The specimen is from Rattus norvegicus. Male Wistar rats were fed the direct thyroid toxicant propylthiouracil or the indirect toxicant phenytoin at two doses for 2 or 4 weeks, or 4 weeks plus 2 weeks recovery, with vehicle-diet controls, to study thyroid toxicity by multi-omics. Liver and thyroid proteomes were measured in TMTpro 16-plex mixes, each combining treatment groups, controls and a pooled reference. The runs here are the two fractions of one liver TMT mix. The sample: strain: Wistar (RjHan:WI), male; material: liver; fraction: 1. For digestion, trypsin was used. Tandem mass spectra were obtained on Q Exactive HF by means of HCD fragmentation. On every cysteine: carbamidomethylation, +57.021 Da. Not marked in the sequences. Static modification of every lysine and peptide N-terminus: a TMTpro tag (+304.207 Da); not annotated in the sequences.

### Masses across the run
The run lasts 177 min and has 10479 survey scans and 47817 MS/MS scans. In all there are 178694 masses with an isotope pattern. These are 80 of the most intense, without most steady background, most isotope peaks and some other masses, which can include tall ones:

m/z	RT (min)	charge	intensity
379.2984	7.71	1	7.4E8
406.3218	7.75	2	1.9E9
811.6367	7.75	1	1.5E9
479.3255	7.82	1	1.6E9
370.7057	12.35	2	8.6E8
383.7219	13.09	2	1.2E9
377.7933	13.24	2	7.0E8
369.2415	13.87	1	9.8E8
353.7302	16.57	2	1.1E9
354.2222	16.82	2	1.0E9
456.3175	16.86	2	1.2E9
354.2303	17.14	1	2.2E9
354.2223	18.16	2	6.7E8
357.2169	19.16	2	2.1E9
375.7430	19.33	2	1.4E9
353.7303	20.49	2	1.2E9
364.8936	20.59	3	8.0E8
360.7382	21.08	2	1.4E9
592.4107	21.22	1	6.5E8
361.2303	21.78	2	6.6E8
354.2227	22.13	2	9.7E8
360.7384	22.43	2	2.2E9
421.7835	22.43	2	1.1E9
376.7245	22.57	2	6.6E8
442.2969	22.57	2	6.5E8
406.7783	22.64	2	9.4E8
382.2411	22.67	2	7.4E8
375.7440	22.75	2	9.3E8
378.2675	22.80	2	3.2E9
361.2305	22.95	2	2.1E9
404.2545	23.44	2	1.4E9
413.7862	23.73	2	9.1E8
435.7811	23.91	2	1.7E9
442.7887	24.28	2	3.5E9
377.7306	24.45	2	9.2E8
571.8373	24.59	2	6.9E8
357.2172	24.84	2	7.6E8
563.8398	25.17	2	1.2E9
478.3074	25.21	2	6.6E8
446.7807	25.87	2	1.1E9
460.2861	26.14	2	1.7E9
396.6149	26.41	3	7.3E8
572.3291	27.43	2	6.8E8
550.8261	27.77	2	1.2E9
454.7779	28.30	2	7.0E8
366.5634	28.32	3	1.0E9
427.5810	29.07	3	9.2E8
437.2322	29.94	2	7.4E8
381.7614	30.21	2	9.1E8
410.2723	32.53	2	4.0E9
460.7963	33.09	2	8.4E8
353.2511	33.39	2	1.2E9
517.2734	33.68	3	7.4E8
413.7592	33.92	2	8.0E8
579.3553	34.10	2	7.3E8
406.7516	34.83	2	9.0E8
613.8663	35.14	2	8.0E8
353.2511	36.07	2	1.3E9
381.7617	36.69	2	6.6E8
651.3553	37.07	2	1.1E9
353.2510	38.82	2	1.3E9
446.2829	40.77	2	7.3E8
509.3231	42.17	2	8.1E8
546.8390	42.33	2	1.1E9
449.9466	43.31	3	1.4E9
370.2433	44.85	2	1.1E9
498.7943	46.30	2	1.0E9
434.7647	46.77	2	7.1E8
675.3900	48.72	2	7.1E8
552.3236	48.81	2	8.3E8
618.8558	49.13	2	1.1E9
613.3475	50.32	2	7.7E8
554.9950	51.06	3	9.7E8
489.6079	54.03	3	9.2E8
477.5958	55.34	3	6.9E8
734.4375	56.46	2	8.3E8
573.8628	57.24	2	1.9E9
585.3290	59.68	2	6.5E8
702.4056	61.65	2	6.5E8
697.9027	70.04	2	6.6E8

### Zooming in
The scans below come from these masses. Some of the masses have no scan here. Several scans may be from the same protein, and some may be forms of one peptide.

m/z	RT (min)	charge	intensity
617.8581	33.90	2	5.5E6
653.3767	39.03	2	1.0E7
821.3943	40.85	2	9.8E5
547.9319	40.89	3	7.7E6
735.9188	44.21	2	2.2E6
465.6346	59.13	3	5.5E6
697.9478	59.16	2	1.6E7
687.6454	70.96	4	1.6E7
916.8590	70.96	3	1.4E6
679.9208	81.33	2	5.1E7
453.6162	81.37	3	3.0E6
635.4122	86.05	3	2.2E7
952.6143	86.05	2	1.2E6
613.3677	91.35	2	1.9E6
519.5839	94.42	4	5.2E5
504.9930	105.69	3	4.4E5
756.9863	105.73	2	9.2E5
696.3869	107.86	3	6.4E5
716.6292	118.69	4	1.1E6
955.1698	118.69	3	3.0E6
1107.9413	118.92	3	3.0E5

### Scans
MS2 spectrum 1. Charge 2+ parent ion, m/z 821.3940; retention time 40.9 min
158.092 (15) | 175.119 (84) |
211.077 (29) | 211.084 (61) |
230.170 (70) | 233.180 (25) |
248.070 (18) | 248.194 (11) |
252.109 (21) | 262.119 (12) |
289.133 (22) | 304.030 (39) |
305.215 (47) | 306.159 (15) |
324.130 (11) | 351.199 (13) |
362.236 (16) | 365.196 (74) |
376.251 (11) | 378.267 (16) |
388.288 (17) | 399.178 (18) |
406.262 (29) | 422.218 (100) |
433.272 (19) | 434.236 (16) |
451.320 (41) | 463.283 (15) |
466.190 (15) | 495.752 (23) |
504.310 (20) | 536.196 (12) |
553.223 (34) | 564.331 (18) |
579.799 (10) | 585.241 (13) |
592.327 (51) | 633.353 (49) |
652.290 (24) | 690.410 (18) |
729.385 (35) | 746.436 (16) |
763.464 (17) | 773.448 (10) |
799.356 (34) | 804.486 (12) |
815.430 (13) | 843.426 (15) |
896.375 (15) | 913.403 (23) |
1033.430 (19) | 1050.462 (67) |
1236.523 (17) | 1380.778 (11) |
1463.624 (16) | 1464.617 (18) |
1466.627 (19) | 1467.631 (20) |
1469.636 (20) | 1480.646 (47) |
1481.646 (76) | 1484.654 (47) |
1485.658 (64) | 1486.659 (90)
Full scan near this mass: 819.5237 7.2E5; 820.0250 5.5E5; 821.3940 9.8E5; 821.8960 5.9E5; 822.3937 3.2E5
Peak identities: {"175.12": "y1", "306.16": "y2", "466.19": "y3", "553.22": "y4", "652.29": "y5", "799.36": "y6", "913.40": "y7", "1050.46": "y8", "1236.52": "y10", "406.26": "b1", "463.28": "b2", "592.33": "b3", "729.39": "b4", "843.43": "b5", "422.22": "b5++", "495.75": "b6++", "158.09": "y1-NH3", "289.13": "y2-NH3", "536.20": "y4-NH3", "896.38": "y7-NH3", "1033.43": "y8-NH3", "579.80": "b8-H2O++", "378.27": "a1", "564.33": "a3", "815.43": "a5", "324.13": "int GEH", "399.18": "int HNF", "305.22": "intact tag"}
Shortlist:
  TGEHNFVSCMR (0.99)

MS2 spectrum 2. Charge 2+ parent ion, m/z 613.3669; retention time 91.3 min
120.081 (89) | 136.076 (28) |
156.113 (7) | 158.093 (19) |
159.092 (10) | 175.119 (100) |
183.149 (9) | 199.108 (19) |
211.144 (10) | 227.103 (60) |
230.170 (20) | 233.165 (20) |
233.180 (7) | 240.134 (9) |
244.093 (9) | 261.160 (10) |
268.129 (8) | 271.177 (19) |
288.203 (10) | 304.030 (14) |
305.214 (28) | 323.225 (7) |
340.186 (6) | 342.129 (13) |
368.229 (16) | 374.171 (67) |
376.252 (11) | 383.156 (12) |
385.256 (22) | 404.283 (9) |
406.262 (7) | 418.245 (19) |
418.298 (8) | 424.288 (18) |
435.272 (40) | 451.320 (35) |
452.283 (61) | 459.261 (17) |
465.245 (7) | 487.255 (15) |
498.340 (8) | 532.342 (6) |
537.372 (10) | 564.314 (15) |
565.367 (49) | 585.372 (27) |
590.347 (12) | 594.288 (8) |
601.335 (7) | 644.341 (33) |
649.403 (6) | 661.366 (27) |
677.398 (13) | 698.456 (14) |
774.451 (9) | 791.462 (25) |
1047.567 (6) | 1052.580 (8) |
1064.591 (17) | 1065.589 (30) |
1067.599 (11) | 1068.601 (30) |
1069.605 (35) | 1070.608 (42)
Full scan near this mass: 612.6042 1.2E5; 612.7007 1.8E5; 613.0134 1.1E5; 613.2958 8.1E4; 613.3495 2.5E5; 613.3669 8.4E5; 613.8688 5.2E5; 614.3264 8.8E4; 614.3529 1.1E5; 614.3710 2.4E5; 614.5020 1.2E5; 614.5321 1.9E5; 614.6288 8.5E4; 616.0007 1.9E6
Peak identities: {"175.12": "y1", "288.20": "y2", "435.27": "y3", "564.31": "y4", "661.37": "y5", "774.45": "y6", "452.28": "b1", "565.37": "b2", "791.46": "b4", "158.09": "y1-NH3", "271.18": "y2-NH3", "418.25": "y3-NH3", "644.34": "y5-NH3", "424.29": "a1", "537.37": "a2", "183.15": "int IP-CO", "199.11": "int PE-CO", "211.14": "int IP", "227.10": "int PE", "233.17": "int FI-CO", "261.16": "int FI", "340.19": "int IPE", "374.17": "int PEF", "487.26": "int IPEF", "120.08": "immonium F", "305.21": "intact tag"}
Shortlist:
  FIPEFIR (0.99)

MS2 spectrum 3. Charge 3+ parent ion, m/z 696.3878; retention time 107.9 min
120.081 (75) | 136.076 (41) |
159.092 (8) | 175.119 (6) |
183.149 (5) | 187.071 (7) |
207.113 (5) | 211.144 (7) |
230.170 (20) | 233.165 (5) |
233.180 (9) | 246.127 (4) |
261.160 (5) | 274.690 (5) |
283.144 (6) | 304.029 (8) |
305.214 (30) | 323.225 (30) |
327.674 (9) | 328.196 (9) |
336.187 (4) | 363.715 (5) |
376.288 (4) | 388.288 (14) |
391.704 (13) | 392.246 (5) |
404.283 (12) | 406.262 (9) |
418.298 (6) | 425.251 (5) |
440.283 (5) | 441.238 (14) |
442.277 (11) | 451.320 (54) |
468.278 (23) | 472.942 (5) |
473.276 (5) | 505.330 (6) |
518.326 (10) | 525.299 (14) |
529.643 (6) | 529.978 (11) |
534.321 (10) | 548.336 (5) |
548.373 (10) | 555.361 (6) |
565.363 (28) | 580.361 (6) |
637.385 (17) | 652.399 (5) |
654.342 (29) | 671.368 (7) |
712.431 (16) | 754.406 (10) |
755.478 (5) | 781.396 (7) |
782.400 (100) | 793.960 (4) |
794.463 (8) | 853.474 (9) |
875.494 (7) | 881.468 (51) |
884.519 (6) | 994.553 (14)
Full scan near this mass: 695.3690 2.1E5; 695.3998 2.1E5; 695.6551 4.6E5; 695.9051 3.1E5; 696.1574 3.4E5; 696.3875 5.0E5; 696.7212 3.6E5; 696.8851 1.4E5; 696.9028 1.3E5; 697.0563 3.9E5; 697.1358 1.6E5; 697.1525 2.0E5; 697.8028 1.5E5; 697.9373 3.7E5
Peak identities: {"451.32": "y1", "565.36": "y2", "712.43": "y3", "875.49": "y4", "468.28": "b1", "525.30": "b2", "654.34": "b3", "782.40": "b4", "881.47": "b5", "994.55": "b6", "548.34": "y2-NH3", "440.28": "a1", "754.41": "a4", "853.47": "a5", "187.07": "int GE", "233.17": "int LF-CO", "261.16": "int LF", "120.08": "immonium F", "136.08": "immonium Y", "305.21": "intact tag"}
Shortlist:
  YGEQVLFAYFNK (0.99)

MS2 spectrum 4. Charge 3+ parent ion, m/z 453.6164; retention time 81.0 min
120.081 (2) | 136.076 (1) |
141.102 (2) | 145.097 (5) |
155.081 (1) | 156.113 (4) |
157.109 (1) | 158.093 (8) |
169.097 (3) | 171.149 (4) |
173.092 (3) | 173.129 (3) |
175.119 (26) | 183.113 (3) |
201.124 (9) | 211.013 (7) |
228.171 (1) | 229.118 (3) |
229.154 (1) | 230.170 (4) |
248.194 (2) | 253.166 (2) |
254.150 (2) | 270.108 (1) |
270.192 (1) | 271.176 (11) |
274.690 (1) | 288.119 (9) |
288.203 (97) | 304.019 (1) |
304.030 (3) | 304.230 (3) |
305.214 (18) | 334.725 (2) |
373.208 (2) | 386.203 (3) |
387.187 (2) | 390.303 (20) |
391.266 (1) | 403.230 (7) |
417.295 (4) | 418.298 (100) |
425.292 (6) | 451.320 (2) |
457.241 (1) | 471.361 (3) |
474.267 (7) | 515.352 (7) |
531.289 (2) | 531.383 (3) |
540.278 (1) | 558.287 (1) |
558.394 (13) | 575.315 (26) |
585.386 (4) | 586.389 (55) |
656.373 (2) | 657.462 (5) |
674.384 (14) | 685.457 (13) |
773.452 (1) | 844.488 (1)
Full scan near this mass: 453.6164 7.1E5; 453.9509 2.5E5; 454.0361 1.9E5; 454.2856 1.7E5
Peak identities: {"175.12": "y1", "288.20": "y2", "403.23": "y3", "474.27": "y4", "575.32": "y5", "674.38": "y6", "773.45": "y7", "844.49": "y8", "418.30": "b1", "515.35": "b2", "586.39": "b3", "685.46": "b4", "157.11": "y1-H2O", "158.09": "y1-NH3", "270.19": "y2-H2O", "271.18": "y2-NH3", "386.20": "y3-NH3", "457.24": "y4-NH3", "558.29": "y5-NH3", "656.37": "y6-H2O", "390.30": "a1", "558.39": "a3", "657.46": "a4", "141.10": "int PA-CO", "145.10": "int TA-CO", "155.08": "int TA-H2O", "169.10": "int PA", "173.09": "int TA", "173.13": "int VT-CO", "183.11": "int VT-H2O", "201.12": "int VT", "229.12": "int DL", "270.11": "int TAD-H2O", "288.12": "int TAD", "387.19": "int VTAD", "305.21": "intact tag"}
Shortlist:
  LPAVVTADLR (0.99)

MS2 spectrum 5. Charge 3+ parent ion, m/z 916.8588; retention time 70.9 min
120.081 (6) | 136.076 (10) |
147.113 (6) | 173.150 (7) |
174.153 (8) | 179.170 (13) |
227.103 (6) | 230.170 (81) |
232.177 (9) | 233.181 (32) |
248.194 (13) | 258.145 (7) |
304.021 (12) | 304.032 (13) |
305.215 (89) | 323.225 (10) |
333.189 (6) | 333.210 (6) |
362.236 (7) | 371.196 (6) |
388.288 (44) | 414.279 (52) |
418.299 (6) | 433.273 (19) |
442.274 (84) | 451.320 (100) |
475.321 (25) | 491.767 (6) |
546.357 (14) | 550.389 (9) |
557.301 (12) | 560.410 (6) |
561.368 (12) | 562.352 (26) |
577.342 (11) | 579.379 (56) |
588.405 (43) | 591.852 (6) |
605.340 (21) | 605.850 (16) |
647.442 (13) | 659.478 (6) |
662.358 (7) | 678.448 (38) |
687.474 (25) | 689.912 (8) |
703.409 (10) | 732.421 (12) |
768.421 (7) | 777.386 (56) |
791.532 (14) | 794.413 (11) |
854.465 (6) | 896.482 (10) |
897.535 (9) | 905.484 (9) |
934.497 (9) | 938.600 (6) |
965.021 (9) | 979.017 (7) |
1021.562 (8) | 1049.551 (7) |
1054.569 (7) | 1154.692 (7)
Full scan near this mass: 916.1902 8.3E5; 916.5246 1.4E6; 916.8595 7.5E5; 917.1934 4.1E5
Peak identities: {"451.32": "y1", "579.38": "y2", "678.45": "y3", "791.53": "y4", "938.60": "y5", "442.27": "b1", "605.34": "b2", "662.36": "b3", "777.39": "b4", "703.41": "b7++", "854.47": "b11++", "561.37": "y2-H2O", "562.35": "y2-NH3", "414.28": "a1", "768.42": "int YGDK", "120.08": "immonium F", "136.08": "immonium Y", "305.22": "intact tag"}
Shortlist:
  HYGDKPVGMGGTFLVQK as its M+2 isotope (0.99)

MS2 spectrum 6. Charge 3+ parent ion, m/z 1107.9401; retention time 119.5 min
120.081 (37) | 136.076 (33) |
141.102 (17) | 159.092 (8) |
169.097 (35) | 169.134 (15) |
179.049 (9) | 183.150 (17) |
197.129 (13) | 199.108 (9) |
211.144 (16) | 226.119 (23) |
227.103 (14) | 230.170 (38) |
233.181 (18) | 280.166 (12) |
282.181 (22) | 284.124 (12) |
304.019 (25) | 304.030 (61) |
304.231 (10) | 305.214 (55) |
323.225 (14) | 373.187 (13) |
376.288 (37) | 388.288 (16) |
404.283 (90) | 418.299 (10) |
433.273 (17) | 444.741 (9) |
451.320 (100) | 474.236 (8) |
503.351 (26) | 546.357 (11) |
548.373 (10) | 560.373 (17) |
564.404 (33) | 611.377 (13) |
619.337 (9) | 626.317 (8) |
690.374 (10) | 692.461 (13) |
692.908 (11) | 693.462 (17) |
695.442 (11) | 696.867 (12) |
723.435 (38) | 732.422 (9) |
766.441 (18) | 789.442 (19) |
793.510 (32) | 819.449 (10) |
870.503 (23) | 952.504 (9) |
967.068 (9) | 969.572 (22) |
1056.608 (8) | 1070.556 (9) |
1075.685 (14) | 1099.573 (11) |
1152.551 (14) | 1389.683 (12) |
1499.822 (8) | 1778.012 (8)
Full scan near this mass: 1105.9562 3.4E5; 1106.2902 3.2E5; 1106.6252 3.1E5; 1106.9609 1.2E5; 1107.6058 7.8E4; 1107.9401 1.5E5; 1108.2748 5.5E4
Peak identities: none
Shortlist: unassigned

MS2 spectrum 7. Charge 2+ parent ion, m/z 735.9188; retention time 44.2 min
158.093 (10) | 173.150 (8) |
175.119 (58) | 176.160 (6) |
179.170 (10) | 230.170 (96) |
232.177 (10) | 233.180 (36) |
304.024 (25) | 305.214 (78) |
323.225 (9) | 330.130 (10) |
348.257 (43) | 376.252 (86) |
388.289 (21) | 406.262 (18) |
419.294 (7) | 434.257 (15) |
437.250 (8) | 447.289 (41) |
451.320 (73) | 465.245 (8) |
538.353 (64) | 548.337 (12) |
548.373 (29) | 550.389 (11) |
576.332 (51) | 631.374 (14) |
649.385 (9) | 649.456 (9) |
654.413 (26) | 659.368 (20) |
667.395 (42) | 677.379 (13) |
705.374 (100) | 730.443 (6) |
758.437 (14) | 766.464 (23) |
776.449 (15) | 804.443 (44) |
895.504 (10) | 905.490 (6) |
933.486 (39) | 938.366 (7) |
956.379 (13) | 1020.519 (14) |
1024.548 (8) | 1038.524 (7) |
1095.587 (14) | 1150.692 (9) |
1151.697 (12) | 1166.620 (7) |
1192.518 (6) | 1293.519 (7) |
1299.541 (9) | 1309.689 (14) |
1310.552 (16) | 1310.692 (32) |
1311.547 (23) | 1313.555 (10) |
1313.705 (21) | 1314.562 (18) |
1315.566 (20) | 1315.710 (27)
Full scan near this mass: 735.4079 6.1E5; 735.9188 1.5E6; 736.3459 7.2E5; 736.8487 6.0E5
Peak identities: {"451.32": "y1", "538.35": "y2", "667.40": "y3", "766.46": "y4", "895.50": "y5", "1024.55": "y6", "1095.59": "y7", "376.25": "b1", "447.29": "b2", "576.33": "b3", "705.37": "b4", "804.44": "b5", "933.49": "b6", "1020.52": "b7", "649.39": "y3-H2O", "348.26": "a1", "419.29": "a2", "548.34": "a3", "677.38": "a4", "776.45": "a5", "905.49": "a6", "330.13": "int AEE", "305.21": "intact tag"}
Shortlist:
  AAEEVESK (0.99)

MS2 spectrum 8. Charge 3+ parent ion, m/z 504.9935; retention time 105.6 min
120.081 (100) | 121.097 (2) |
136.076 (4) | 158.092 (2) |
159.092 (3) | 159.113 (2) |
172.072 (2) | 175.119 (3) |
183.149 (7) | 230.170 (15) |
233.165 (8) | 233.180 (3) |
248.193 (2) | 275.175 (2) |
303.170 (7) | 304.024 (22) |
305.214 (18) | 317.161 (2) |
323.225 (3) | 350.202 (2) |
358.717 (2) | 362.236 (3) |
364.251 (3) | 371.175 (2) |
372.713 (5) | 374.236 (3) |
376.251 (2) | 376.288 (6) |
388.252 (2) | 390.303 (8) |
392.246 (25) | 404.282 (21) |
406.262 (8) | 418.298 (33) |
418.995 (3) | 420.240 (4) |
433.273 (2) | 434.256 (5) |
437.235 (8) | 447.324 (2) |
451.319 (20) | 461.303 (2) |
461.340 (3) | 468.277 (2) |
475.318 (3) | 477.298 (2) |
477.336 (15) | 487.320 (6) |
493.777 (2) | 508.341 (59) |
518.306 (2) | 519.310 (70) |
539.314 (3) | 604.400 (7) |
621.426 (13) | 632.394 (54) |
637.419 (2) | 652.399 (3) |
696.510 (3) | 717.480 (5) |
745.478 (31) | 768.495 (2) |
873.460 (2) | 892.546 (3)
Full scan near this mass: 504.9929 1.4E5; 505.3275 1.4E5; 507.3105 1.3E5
Peak identities: {"451.32": "y1", "508.34": "y2", "621.43": "y3", "768.50": "y4", "404.28": "b1", "519.31": "b2", "632.39": "b3", "745.48": "b4", "892.55": "b5", "376.29": "a1", "604.40": "a3", "717.48": "a4", "120.08": "immonium F", "305.21": "intact tag"}
Shortlist:
  VDLLFLGK (0.99)

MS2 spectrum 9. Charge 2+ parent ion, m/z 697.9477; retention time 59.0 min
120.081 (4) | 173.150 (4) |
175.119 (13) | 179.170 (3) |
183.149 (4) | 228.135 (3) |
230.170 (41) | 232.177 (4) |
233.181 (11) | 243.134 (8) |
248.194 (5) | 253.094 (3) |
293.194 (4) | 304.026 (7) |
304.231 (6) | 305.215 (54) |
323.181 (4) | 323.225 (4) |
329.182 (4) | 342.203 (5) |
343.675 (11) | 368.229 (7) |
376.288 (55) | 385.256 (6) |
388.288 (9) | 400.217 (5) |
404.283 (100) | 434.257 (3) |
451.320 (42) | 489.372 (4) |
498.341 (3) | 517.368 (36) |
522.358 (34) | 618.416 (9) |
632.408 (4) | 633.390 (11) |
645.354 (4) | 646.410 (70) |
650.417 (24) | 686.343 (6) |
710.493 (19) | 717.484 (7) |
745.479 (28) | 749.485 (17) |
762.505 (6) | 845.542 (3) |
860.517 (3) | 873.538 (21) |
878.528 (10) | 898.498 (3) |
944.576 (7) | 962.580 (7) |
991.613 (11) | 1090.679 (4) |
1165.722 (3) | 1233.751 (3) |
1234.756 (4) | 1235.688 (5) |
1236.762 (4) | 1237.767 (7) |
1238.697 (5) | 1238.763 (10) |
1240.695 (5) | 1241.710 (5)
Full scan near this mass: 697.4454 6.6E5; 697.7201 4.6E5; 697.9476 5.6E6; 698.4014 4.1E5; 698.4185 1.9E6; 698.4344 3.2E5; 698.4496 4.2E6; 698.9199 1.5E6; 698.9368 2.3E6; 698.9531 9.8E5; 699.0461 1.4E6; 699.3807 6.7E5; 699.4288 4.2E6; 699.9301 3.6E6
Peak identities: {"451.32": "y1", "522.36": "y2", "650.42": "y3", "749.49": "y4", "878.53": "y5", "991.61": "y6", "404.28": "b1", "517.37": "b2", "646.41": "b3", "745.48": "b4", "873.54": "b5", "944.58": "b6", "632.41": "y3-H2O", "633.39": "y3-NH3", "860.52": "y5-H2O", "376.29": "a1", "489.37": "a2", "618.42": "a3", "717.48": "a4", "845.54": "a5", "228.14": "int VQ", "243.13": "int IE", "342.20": "int IEV", "305.22": "intact tag"}
Shortlist:
  VIEVQAK (0.99)

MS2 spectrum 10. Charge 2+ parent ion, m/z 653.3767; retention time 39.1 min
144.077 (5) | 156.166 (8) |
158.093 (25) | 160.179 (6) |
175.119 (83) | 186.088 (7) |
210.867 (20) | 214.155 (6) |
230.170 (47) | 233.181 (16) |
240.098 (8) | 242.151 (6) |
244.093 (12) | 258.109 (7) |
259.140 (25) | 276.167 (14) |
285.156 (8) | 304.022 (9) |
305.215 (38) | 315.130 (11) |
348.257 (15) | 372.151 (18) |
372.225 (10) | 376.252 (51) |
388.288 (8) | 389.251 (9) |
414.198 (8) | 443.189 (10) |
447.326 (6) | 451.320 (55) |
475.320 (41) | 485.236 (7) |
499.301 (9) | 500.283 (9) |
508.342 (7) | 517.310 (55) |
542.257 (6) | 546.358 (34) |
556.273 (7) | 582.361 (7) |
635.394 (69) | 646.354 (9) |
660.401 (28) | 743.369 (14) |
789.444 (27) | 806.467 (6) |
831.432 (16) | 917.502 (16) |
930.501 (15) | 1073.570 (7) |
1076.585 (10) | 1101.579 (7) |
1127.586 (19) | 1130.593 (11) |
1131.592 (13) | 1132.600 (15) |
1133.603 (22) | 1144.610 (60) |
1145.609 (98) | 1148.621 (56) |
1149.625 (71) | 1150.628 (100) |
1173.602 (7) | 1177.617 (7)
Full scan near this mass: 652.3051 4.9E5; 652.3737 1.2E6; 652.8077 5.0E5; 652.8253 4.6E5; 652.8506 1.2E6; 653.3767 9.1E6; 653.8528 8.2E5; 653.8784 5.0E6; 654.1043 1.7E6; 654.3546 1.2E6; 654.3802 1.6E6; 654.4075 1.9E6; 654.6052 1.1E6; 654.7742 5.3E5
Peak identities: {"175.12": "y1", "276.17": "y2", "389.25": "y3", "517.31": "y4", "646.35": "y5", "831.43": "y7", "930.50": "y8", "376.25": "b1", "475.32": "b2", "546.36": "b3", "660.40": "b4", "789.44": "b5", "917.50": "b6", "158.09": "y1-NH3", "259.14": "y2-NH3", "372.23": "y3-NH3", "499.30": "y4-H2O", "500.28": "y4-NH3", "743.37": "y6-NH3", "348.26": "a1", "447.33": "a2", "285.16": "int VAN", "315.13": "int ANE", "372.15": "int NEQ", "414.20": "int VANE", "443.19": "int ANEQ", "485.24": "int NEQL", "305.22": "intact tag"}
Shortlist:
  AVANEQLTR (0.99)

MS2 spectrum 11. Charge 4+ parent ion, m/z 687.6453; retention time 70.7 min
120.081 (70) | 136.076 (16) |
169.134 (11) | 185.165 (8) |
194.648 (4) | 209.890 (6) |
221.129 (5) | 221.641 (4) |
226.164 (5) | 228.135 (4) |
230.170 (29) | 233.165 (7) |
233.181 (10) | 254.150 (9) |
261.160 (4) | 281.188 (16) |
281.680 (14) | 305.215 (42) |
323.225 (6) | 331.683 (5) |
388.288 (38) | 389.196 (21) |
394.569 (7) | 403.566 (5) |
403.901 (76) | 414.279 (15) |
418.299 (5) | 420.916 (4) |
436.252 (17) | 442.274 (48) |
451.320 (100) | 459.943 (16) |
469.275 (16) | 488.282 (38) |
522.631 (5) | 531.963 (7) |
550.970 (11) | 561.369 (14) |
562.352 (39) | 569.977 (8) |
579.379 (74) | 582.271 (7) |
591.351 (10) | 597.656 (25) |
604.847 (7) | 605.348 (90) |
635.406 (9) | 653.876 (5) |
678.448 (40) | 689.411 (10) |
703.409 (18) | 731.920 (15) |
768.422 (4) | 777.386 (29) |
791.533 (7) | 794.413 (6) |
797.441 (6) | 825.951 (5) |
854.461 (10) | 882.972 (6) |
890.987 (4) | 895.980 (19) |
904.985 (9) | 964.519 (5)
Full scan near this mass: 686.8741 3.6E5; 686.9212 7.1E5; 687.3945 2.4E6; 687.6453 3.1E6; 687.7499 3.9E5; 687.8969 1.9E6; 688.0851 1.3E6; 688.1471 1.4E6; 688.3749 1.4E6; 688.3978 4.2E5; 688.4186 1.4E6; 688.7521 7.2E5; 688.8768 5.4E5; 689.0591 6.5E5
Peak identities: {"451.32": "y1", "226.16": "y1++", "579.38": "y2", "678.45": "y3", "791.53": "y4", "442.27": "b1", "221.64": "b1++", "331.68": "b3++", "777.39": "b4", "389.20": "b4++", "403.90": "b5+++", "653.88": "b6++", "436.25": "b6+++", "703.41": "b7++", "469.28": "b7+++", "731.92": "b8++", "488.28": "b8+++", "797.44": "b9++", "531.96": "b9+++", "825.95": "b10++", "550.97": "b10+++", "854.46": "b11++", "569.98": "b11+++", "904.99": "b12++", "561.37": "y2-H2O", "562.35": "y2-NH3", "281.68": "y2-NH3++", "895.98": "b12-H2O++", "414.28": "a1", "228.14": "int VQ", "233.17": "int FL-CO", "254.15": "int PVG", "261.16": "int FL", "768.42": "int YGDK", "120.08": "immonium F", "136.08": "immonium Y", "305.22": "intact tag"}
Shortlist:
  HYGDKPVGMGGTFLVQK as its M+1 isotope (0.99)

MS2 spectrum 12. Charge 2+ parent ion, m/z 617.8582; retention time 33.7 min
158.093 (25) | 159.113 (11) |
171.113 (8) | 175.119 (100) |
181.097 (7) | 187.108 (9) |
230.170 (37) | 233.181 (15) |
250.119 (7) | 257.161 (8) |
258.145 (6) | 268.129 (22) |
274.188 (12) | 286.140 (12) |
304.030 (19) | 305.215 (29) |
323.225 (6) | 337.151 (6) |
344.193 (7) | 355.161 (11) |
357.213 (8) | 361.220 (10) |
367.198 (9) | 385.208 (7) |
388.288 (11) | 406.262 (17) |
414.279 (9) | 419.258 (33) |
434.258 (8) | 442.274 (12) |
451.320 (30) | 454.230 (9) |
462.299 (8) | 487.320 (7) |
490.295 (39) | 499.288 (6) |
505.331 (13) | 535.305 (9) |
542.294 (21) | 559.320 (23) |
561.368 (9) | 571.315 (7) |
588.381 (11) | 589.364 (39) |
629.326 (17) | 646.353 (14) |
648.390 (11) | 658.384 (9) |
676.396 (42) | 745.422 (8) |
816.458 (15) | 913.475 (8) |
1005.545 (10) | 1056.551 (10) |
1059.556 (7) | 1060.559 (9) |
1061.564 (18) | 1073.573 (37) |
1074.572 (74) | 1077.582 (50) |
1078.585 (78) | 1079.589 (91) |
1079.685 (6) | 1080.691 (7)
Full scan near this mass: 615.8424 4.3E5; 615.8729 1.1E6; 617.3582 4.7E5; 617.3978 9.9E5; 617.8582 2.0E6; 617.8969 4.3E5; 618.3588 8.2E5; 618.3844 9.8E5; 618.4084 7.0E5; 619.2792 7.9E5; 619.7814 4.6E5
Peak identities: {"175.12": "y1", "274.19": "y2", "361.22": "y3", "559.32": "y5", "646.35": "y6", "745.42": "y7", "816.46": "y8", "419.26": "b1", "490.30": "b2", "589.36": "b3", "676.40": "b4", "158.09": "y1-NH3", "257.16": "y2-NH3", "344.19": "y3-NH3", "542.29": "y5-NH3", "629.33": "y6-NH3", "658.38": "b4-H2O", "462.30": "a2", "561.37": "a3", "258.15": "int AVS", "268.13": "int SPT-H2O", "286.14": "int SPT", "385.21": "int VSPT", "305.22": "intact tag"}
Shortlist:
  NAVSPTSVR (0.99)

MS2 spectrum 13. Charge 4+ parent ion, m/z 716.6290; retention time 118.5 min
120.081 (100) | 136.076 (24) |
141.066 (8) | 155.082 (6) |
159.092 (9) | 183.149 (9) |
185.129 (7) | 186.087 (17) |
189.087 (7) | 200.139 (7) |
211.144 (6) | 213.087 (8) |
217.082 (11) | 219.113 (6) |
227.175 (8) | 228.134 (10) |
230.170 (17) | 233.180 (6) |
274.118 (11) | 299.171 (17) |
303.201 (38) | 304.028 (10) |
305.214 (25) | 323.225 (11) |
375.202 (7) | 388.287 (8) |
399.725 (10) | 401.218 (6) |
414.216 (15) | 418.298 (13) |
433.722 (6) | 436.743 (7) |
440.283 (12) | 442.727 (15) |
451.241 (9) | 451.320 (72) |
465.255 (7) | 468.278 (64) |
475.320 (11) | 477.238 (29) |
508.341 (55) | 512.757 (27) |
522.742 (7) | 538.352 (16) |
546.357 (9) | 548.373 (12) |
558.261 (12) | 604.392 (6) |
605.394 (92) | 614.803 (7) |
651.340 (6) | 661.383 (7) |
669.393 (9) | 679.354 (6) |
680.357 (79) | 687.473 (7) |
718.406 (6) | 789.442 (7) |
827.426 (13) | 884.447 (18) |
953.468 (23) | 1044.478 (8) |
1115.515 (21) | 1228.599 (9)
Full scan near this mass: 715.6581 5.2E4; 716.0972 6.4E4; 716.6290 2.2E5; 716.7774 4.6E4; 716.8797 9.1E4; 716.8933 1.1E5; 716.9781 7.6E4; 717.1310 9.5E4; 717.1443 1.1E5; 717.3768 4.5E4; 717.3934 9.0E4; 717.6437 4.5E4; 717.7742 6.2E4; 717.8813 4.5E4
Peak identities: {"451.32": "y1", "508.34": "y2", "605.39": "y3", "303.20": "y3++", "468.28": "b1", "680.36": "b3", "827.43": "b4", "884.45": "b5", "1044.48": "b6", "1115.52": "b7", "1228.60": "b8", "440.28": "a1", "155.08": "int PG", "185.13": "int AL", "186.09": "int AN", "189.09": "int SE-CO", "200.14": "int NL-CO", "213.09": "int PD", "217.08": "int SE", "219.11": "int FA", "227.18": "int LL", "228.13": "int NL", "299.17": "int LAN", "375.20": "int NLF", "120.08": "immonium F", "136.08": "immonium Y", "305.21": "intact tag"}
Shortlist:
  YPDFGCALLANLFASEGQPGK (0.99)

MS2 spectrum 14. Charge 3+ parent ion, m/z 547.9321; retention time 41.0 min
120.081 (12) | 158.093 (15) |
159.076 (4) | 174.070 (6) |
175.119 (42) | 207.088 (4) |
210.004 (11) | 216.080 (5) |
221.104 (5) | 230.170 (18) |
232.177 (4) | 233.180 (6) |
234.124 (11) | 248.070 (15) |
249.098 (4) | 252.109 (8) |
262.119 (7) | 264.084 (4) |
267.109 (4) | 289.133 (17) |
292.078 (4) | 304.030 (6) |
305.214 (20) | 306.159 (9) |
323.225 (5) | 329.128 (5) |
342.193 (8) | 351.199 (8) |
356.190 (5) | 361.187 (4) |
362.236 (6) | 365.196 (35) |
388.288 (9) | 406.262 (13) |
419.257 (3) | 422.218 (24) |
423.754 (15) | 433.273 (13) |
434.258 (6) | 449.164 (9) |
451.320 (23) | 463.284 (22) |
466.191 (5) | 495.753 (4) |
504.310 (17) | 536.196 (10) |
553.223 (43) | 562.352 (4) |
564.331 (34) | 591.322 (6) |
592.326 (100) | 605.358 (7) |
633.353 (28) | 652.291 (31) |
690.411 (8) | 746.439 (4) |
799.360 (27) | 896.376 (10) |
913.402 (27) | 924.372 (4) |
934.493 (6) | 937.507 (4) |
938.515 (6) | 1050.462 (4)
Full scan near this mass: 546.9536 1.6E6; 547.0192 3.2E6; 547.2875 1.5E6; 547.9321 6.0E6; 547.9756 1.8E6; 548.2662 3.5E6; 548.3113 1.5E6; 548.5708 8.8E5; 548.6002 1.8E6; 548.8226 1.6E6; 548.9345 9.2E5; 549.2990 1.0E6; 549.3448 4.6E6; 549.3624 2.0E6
Same neutral mass as scan 1, in a different charge state and at about the same time. The peaks in common include scan 1's y1, y2, y3, y4, y5, y6, y7 and y8.
Peak identities: {"175.12": "y1", "306.16": "y2", "466.19": "y3", "553.22": "y4", "652.29": "y5", "799.36": "y6", "913.40": "y7", "1050.46": "y8", "406.26": "b1", "463.28": "b2", "592.33": "b3", "365.20": "b4++", "422.22": "b5++", "495.75": "b6++", "158.09": "y1-NH3", "289.13": "y2-NH3", "449.16": "y3-NH3", "536.20": "y4-NH3", "896.38": "y7-NH3", "356.19": "b4-H2O++", "564.33": "a3", "234.12": "int NF-CO", "248.07": "int SC", "249.10": "int EH-H2O", "252.11": "int HN", "262.12": "int NF", "264.08": "int CM-CO", "267.11": "int EH", "292.08": "int CM", "361.19": "int NFV", "120.08": "immonium F", "305.21": "intact tag"}
Shortlist:
  TGEHNFVSCMR (0.99)

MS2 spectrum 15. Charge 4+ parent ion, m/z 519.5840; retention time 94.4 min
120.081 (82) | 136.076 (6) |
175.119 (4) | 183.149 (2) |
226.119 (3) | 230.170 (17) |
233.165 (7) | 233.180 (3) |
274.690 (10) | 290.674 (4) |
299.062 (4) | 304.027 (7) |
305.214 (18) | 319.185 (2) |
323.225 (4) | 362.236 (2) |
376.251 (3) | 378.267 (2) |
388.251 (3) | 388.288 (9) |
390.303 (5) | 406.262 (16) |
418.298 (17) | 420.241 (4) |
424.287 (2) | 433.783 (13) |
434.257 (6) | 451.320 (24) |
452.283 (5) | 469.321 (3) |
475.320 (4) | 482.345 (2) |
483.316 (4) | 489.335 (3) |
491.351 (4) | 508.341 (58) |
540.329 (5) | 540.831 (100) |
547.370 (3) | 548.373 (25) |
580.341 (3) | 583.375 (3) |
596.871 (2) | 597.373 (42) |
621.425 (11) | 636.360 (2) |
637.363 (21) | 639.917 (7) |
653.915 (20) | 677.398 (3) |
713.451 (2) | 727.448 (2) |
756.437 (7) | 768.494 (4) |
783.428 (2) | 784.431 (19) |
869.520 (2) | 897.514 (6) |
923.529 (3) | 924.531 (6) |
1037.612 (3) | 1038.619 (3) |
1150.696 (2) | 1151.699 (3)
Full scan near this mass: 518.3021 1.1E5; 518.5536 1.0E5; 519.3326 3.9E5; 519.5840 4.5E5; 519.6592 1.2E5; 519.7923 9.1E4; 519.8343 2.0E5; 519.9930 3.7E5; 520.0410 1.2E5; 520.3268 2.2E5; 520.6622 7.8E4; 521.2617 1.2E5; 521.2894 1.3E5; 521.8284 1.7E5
Peak identities: {"451.32": "y1", "508.34": "y2", "621.43": "y3", "768.49": "y4", "434.26": "b1", "433.78": "b2++", "483.32": "b3++", "540.83": "b4++", "597.37": "b5++", "653.92": "b6++", "727.45": "b7++", "406.26": "a1", "120.08": "immonium F", "305.21": "intact tag"}
Shortlist:
  EKVDLLFLGK as its M+1 isotope (0.99)

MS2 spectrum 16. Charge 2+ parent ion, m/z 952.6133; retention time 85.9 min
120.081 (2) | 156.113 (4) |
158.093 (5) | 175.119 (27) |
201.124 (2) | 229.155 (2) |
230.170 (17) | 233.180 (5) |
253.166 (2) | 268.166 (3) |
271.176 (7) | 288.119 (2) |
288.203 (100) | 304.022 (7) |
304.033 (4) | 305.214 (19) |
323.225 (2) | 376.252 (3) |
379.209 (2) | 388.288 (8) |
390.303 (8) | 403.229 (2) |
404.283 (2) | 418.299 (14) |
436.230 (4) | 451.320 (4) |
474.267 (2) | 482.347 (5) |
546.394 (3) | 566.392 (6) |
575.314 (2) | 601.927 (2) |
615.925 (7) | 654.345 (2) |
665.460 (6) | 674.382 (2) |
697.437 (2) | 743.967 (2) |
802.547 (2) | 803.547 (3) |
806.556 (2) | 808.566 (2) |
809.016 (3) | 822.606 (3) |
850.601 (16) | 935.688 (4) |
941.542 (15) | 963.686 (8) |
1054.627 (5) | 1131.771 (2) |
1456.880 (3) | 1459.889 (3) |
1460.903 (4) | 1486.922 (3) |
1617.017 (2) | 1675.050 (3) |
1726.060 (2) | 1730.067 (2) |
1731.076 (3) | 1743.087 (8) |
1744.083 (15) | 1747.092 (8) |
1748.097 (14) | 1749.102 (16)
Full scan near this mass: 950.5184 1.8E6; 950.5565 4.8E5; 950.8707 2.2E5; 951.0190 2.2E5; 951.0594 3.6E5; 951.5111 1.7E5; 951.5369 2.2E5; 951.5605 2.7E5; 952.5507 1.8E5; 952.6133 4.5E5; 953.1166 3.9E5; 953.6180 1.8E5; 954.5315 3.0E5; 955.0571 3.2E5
Compared with scan 4, this peptide measures about 545.38 Da heavier. Shared peaks include that scan's b1, y1, y2, y3, y4, y5 and y6. Moved by the same mass: that scan's b3 to 1131.77 (b5 here).
Peak identities: {"175.12": "y1", "288.20": "y2", "403.23": "y3", "474.27": "y4", "575.31": "y5", "674.38": "y6", "941.54": "y9", "1054.63": "y10", "1486.92": "y11", "743.97": "y11++", "418.30": "b1", "850.60": "b2", "963.69": "b3", "1131.77": "b5", "615.93": "b6++", "665.46": "b7++", "1617.02": "b10", "809.02": "b10++", "158.09": "y1-NH3", "271.18": "y2-NH3", "390.30": "a1", "822.61": "a2", "935.69": "a3", "201.12": "int VT", "268.17": "int PAV", "288.12": "int TAD", "546.39": "int KL", "305.21": "intact tag"}
Shortlist:
  LKLPAVVTADLR (0.99)

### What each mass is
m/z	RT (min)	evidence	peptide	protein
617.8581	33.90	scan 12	NAVSPTSVR	Sfxn2
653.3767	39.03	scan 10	AVANEQLTR	Chchd3
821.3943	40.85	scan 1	TGEHNFVSCMR	Ester hydrolase C11orf54 homolog (Q5U2Q3)
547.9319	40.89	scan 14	TGEHNFVSCMR	Ester hydrolase C11orf54 homolog (Q5U2Q3)
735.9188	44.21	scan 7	AAEEVESK	Chchd3
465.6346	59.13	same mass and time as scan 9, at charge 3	VIEVQAK	Ester hydrolase C11orf54 homolog (Q5U2Q3)
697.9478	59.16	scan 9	VIEVQAK	Ester hydrolase C11orf54 homolog (Q5U2Q3)
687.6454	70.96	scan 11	HYGDKPVGMGGTFLVQK as its M+1 isotope	Ester hydrolase C11orf54 homolog (Q5U2Q3)
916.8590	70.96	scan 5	HYGDKPVGMGGTFLVQK as its M+2 isotope	Ester hydrolase C11orf54 homolog (Q5U2Q3)
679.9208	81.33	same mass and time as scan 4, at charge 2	LPAVVTADLR	Etfb
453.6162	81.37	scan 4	LPAVVTADLR	Etfb
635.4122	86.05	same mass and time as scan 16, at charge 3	LKLPAVVTADLR	Etfb
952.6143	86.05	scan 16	LKLPAVVTADLR	Etfb
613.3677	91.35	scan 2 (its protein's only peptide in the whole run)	FIPEFIR	Dpm1 (rests on one peptide)
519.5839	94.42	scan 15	EKVDLLFLGK as its M+1 isotope	Etfb
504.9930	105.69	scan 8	VDLLFLGK	Etfb
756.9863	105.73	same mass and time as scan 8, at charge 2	VDLLFLGK	Etfb
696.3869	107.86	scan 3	YGEQVLFAYFNK	Sfxn2
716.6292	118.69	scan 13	YPDFGCALLANLFASEGQPGK	Ester hydrolase C11orf54 homolog (Q5U2Q3)
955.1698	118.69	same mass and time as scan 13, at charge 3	YPDFGCALLANLFASEGQPGK	Ester hydrolase C11orf54 homolog (Q5U2Q3)
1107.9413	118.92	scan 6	unlabelled	-

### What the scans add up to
- Scans 1, 5, 9, 11, 13 and 14: 4 peptides of Ester hydrolase C11orf54 homolog (Q5U2Q3). These scans cover residues 149-176, 179-189 and 195-211 of its 315 residues.
- Scans 3 and 12: 2 peptides of Sidoreflexin (Sfxn2, A6JHN0). These scans cover residues 136-144 and 309-320 of its 322 residues.
- Scans 4, 8, 15 and 16: 4 peptides of Electron transfer flavoprotein subunit beta (Etfb, Q68FU3). These scans cover residues 115-124 and 175-186 of its 255 residues.
- Scans 7 and 10: 2 peptides of Coiled-coil-helix-coiled-coil-helix domain containing 3 (Chchd3, A0A8I6AD55). These scans cover residues 96-104 and 171-178 of its 232 residues.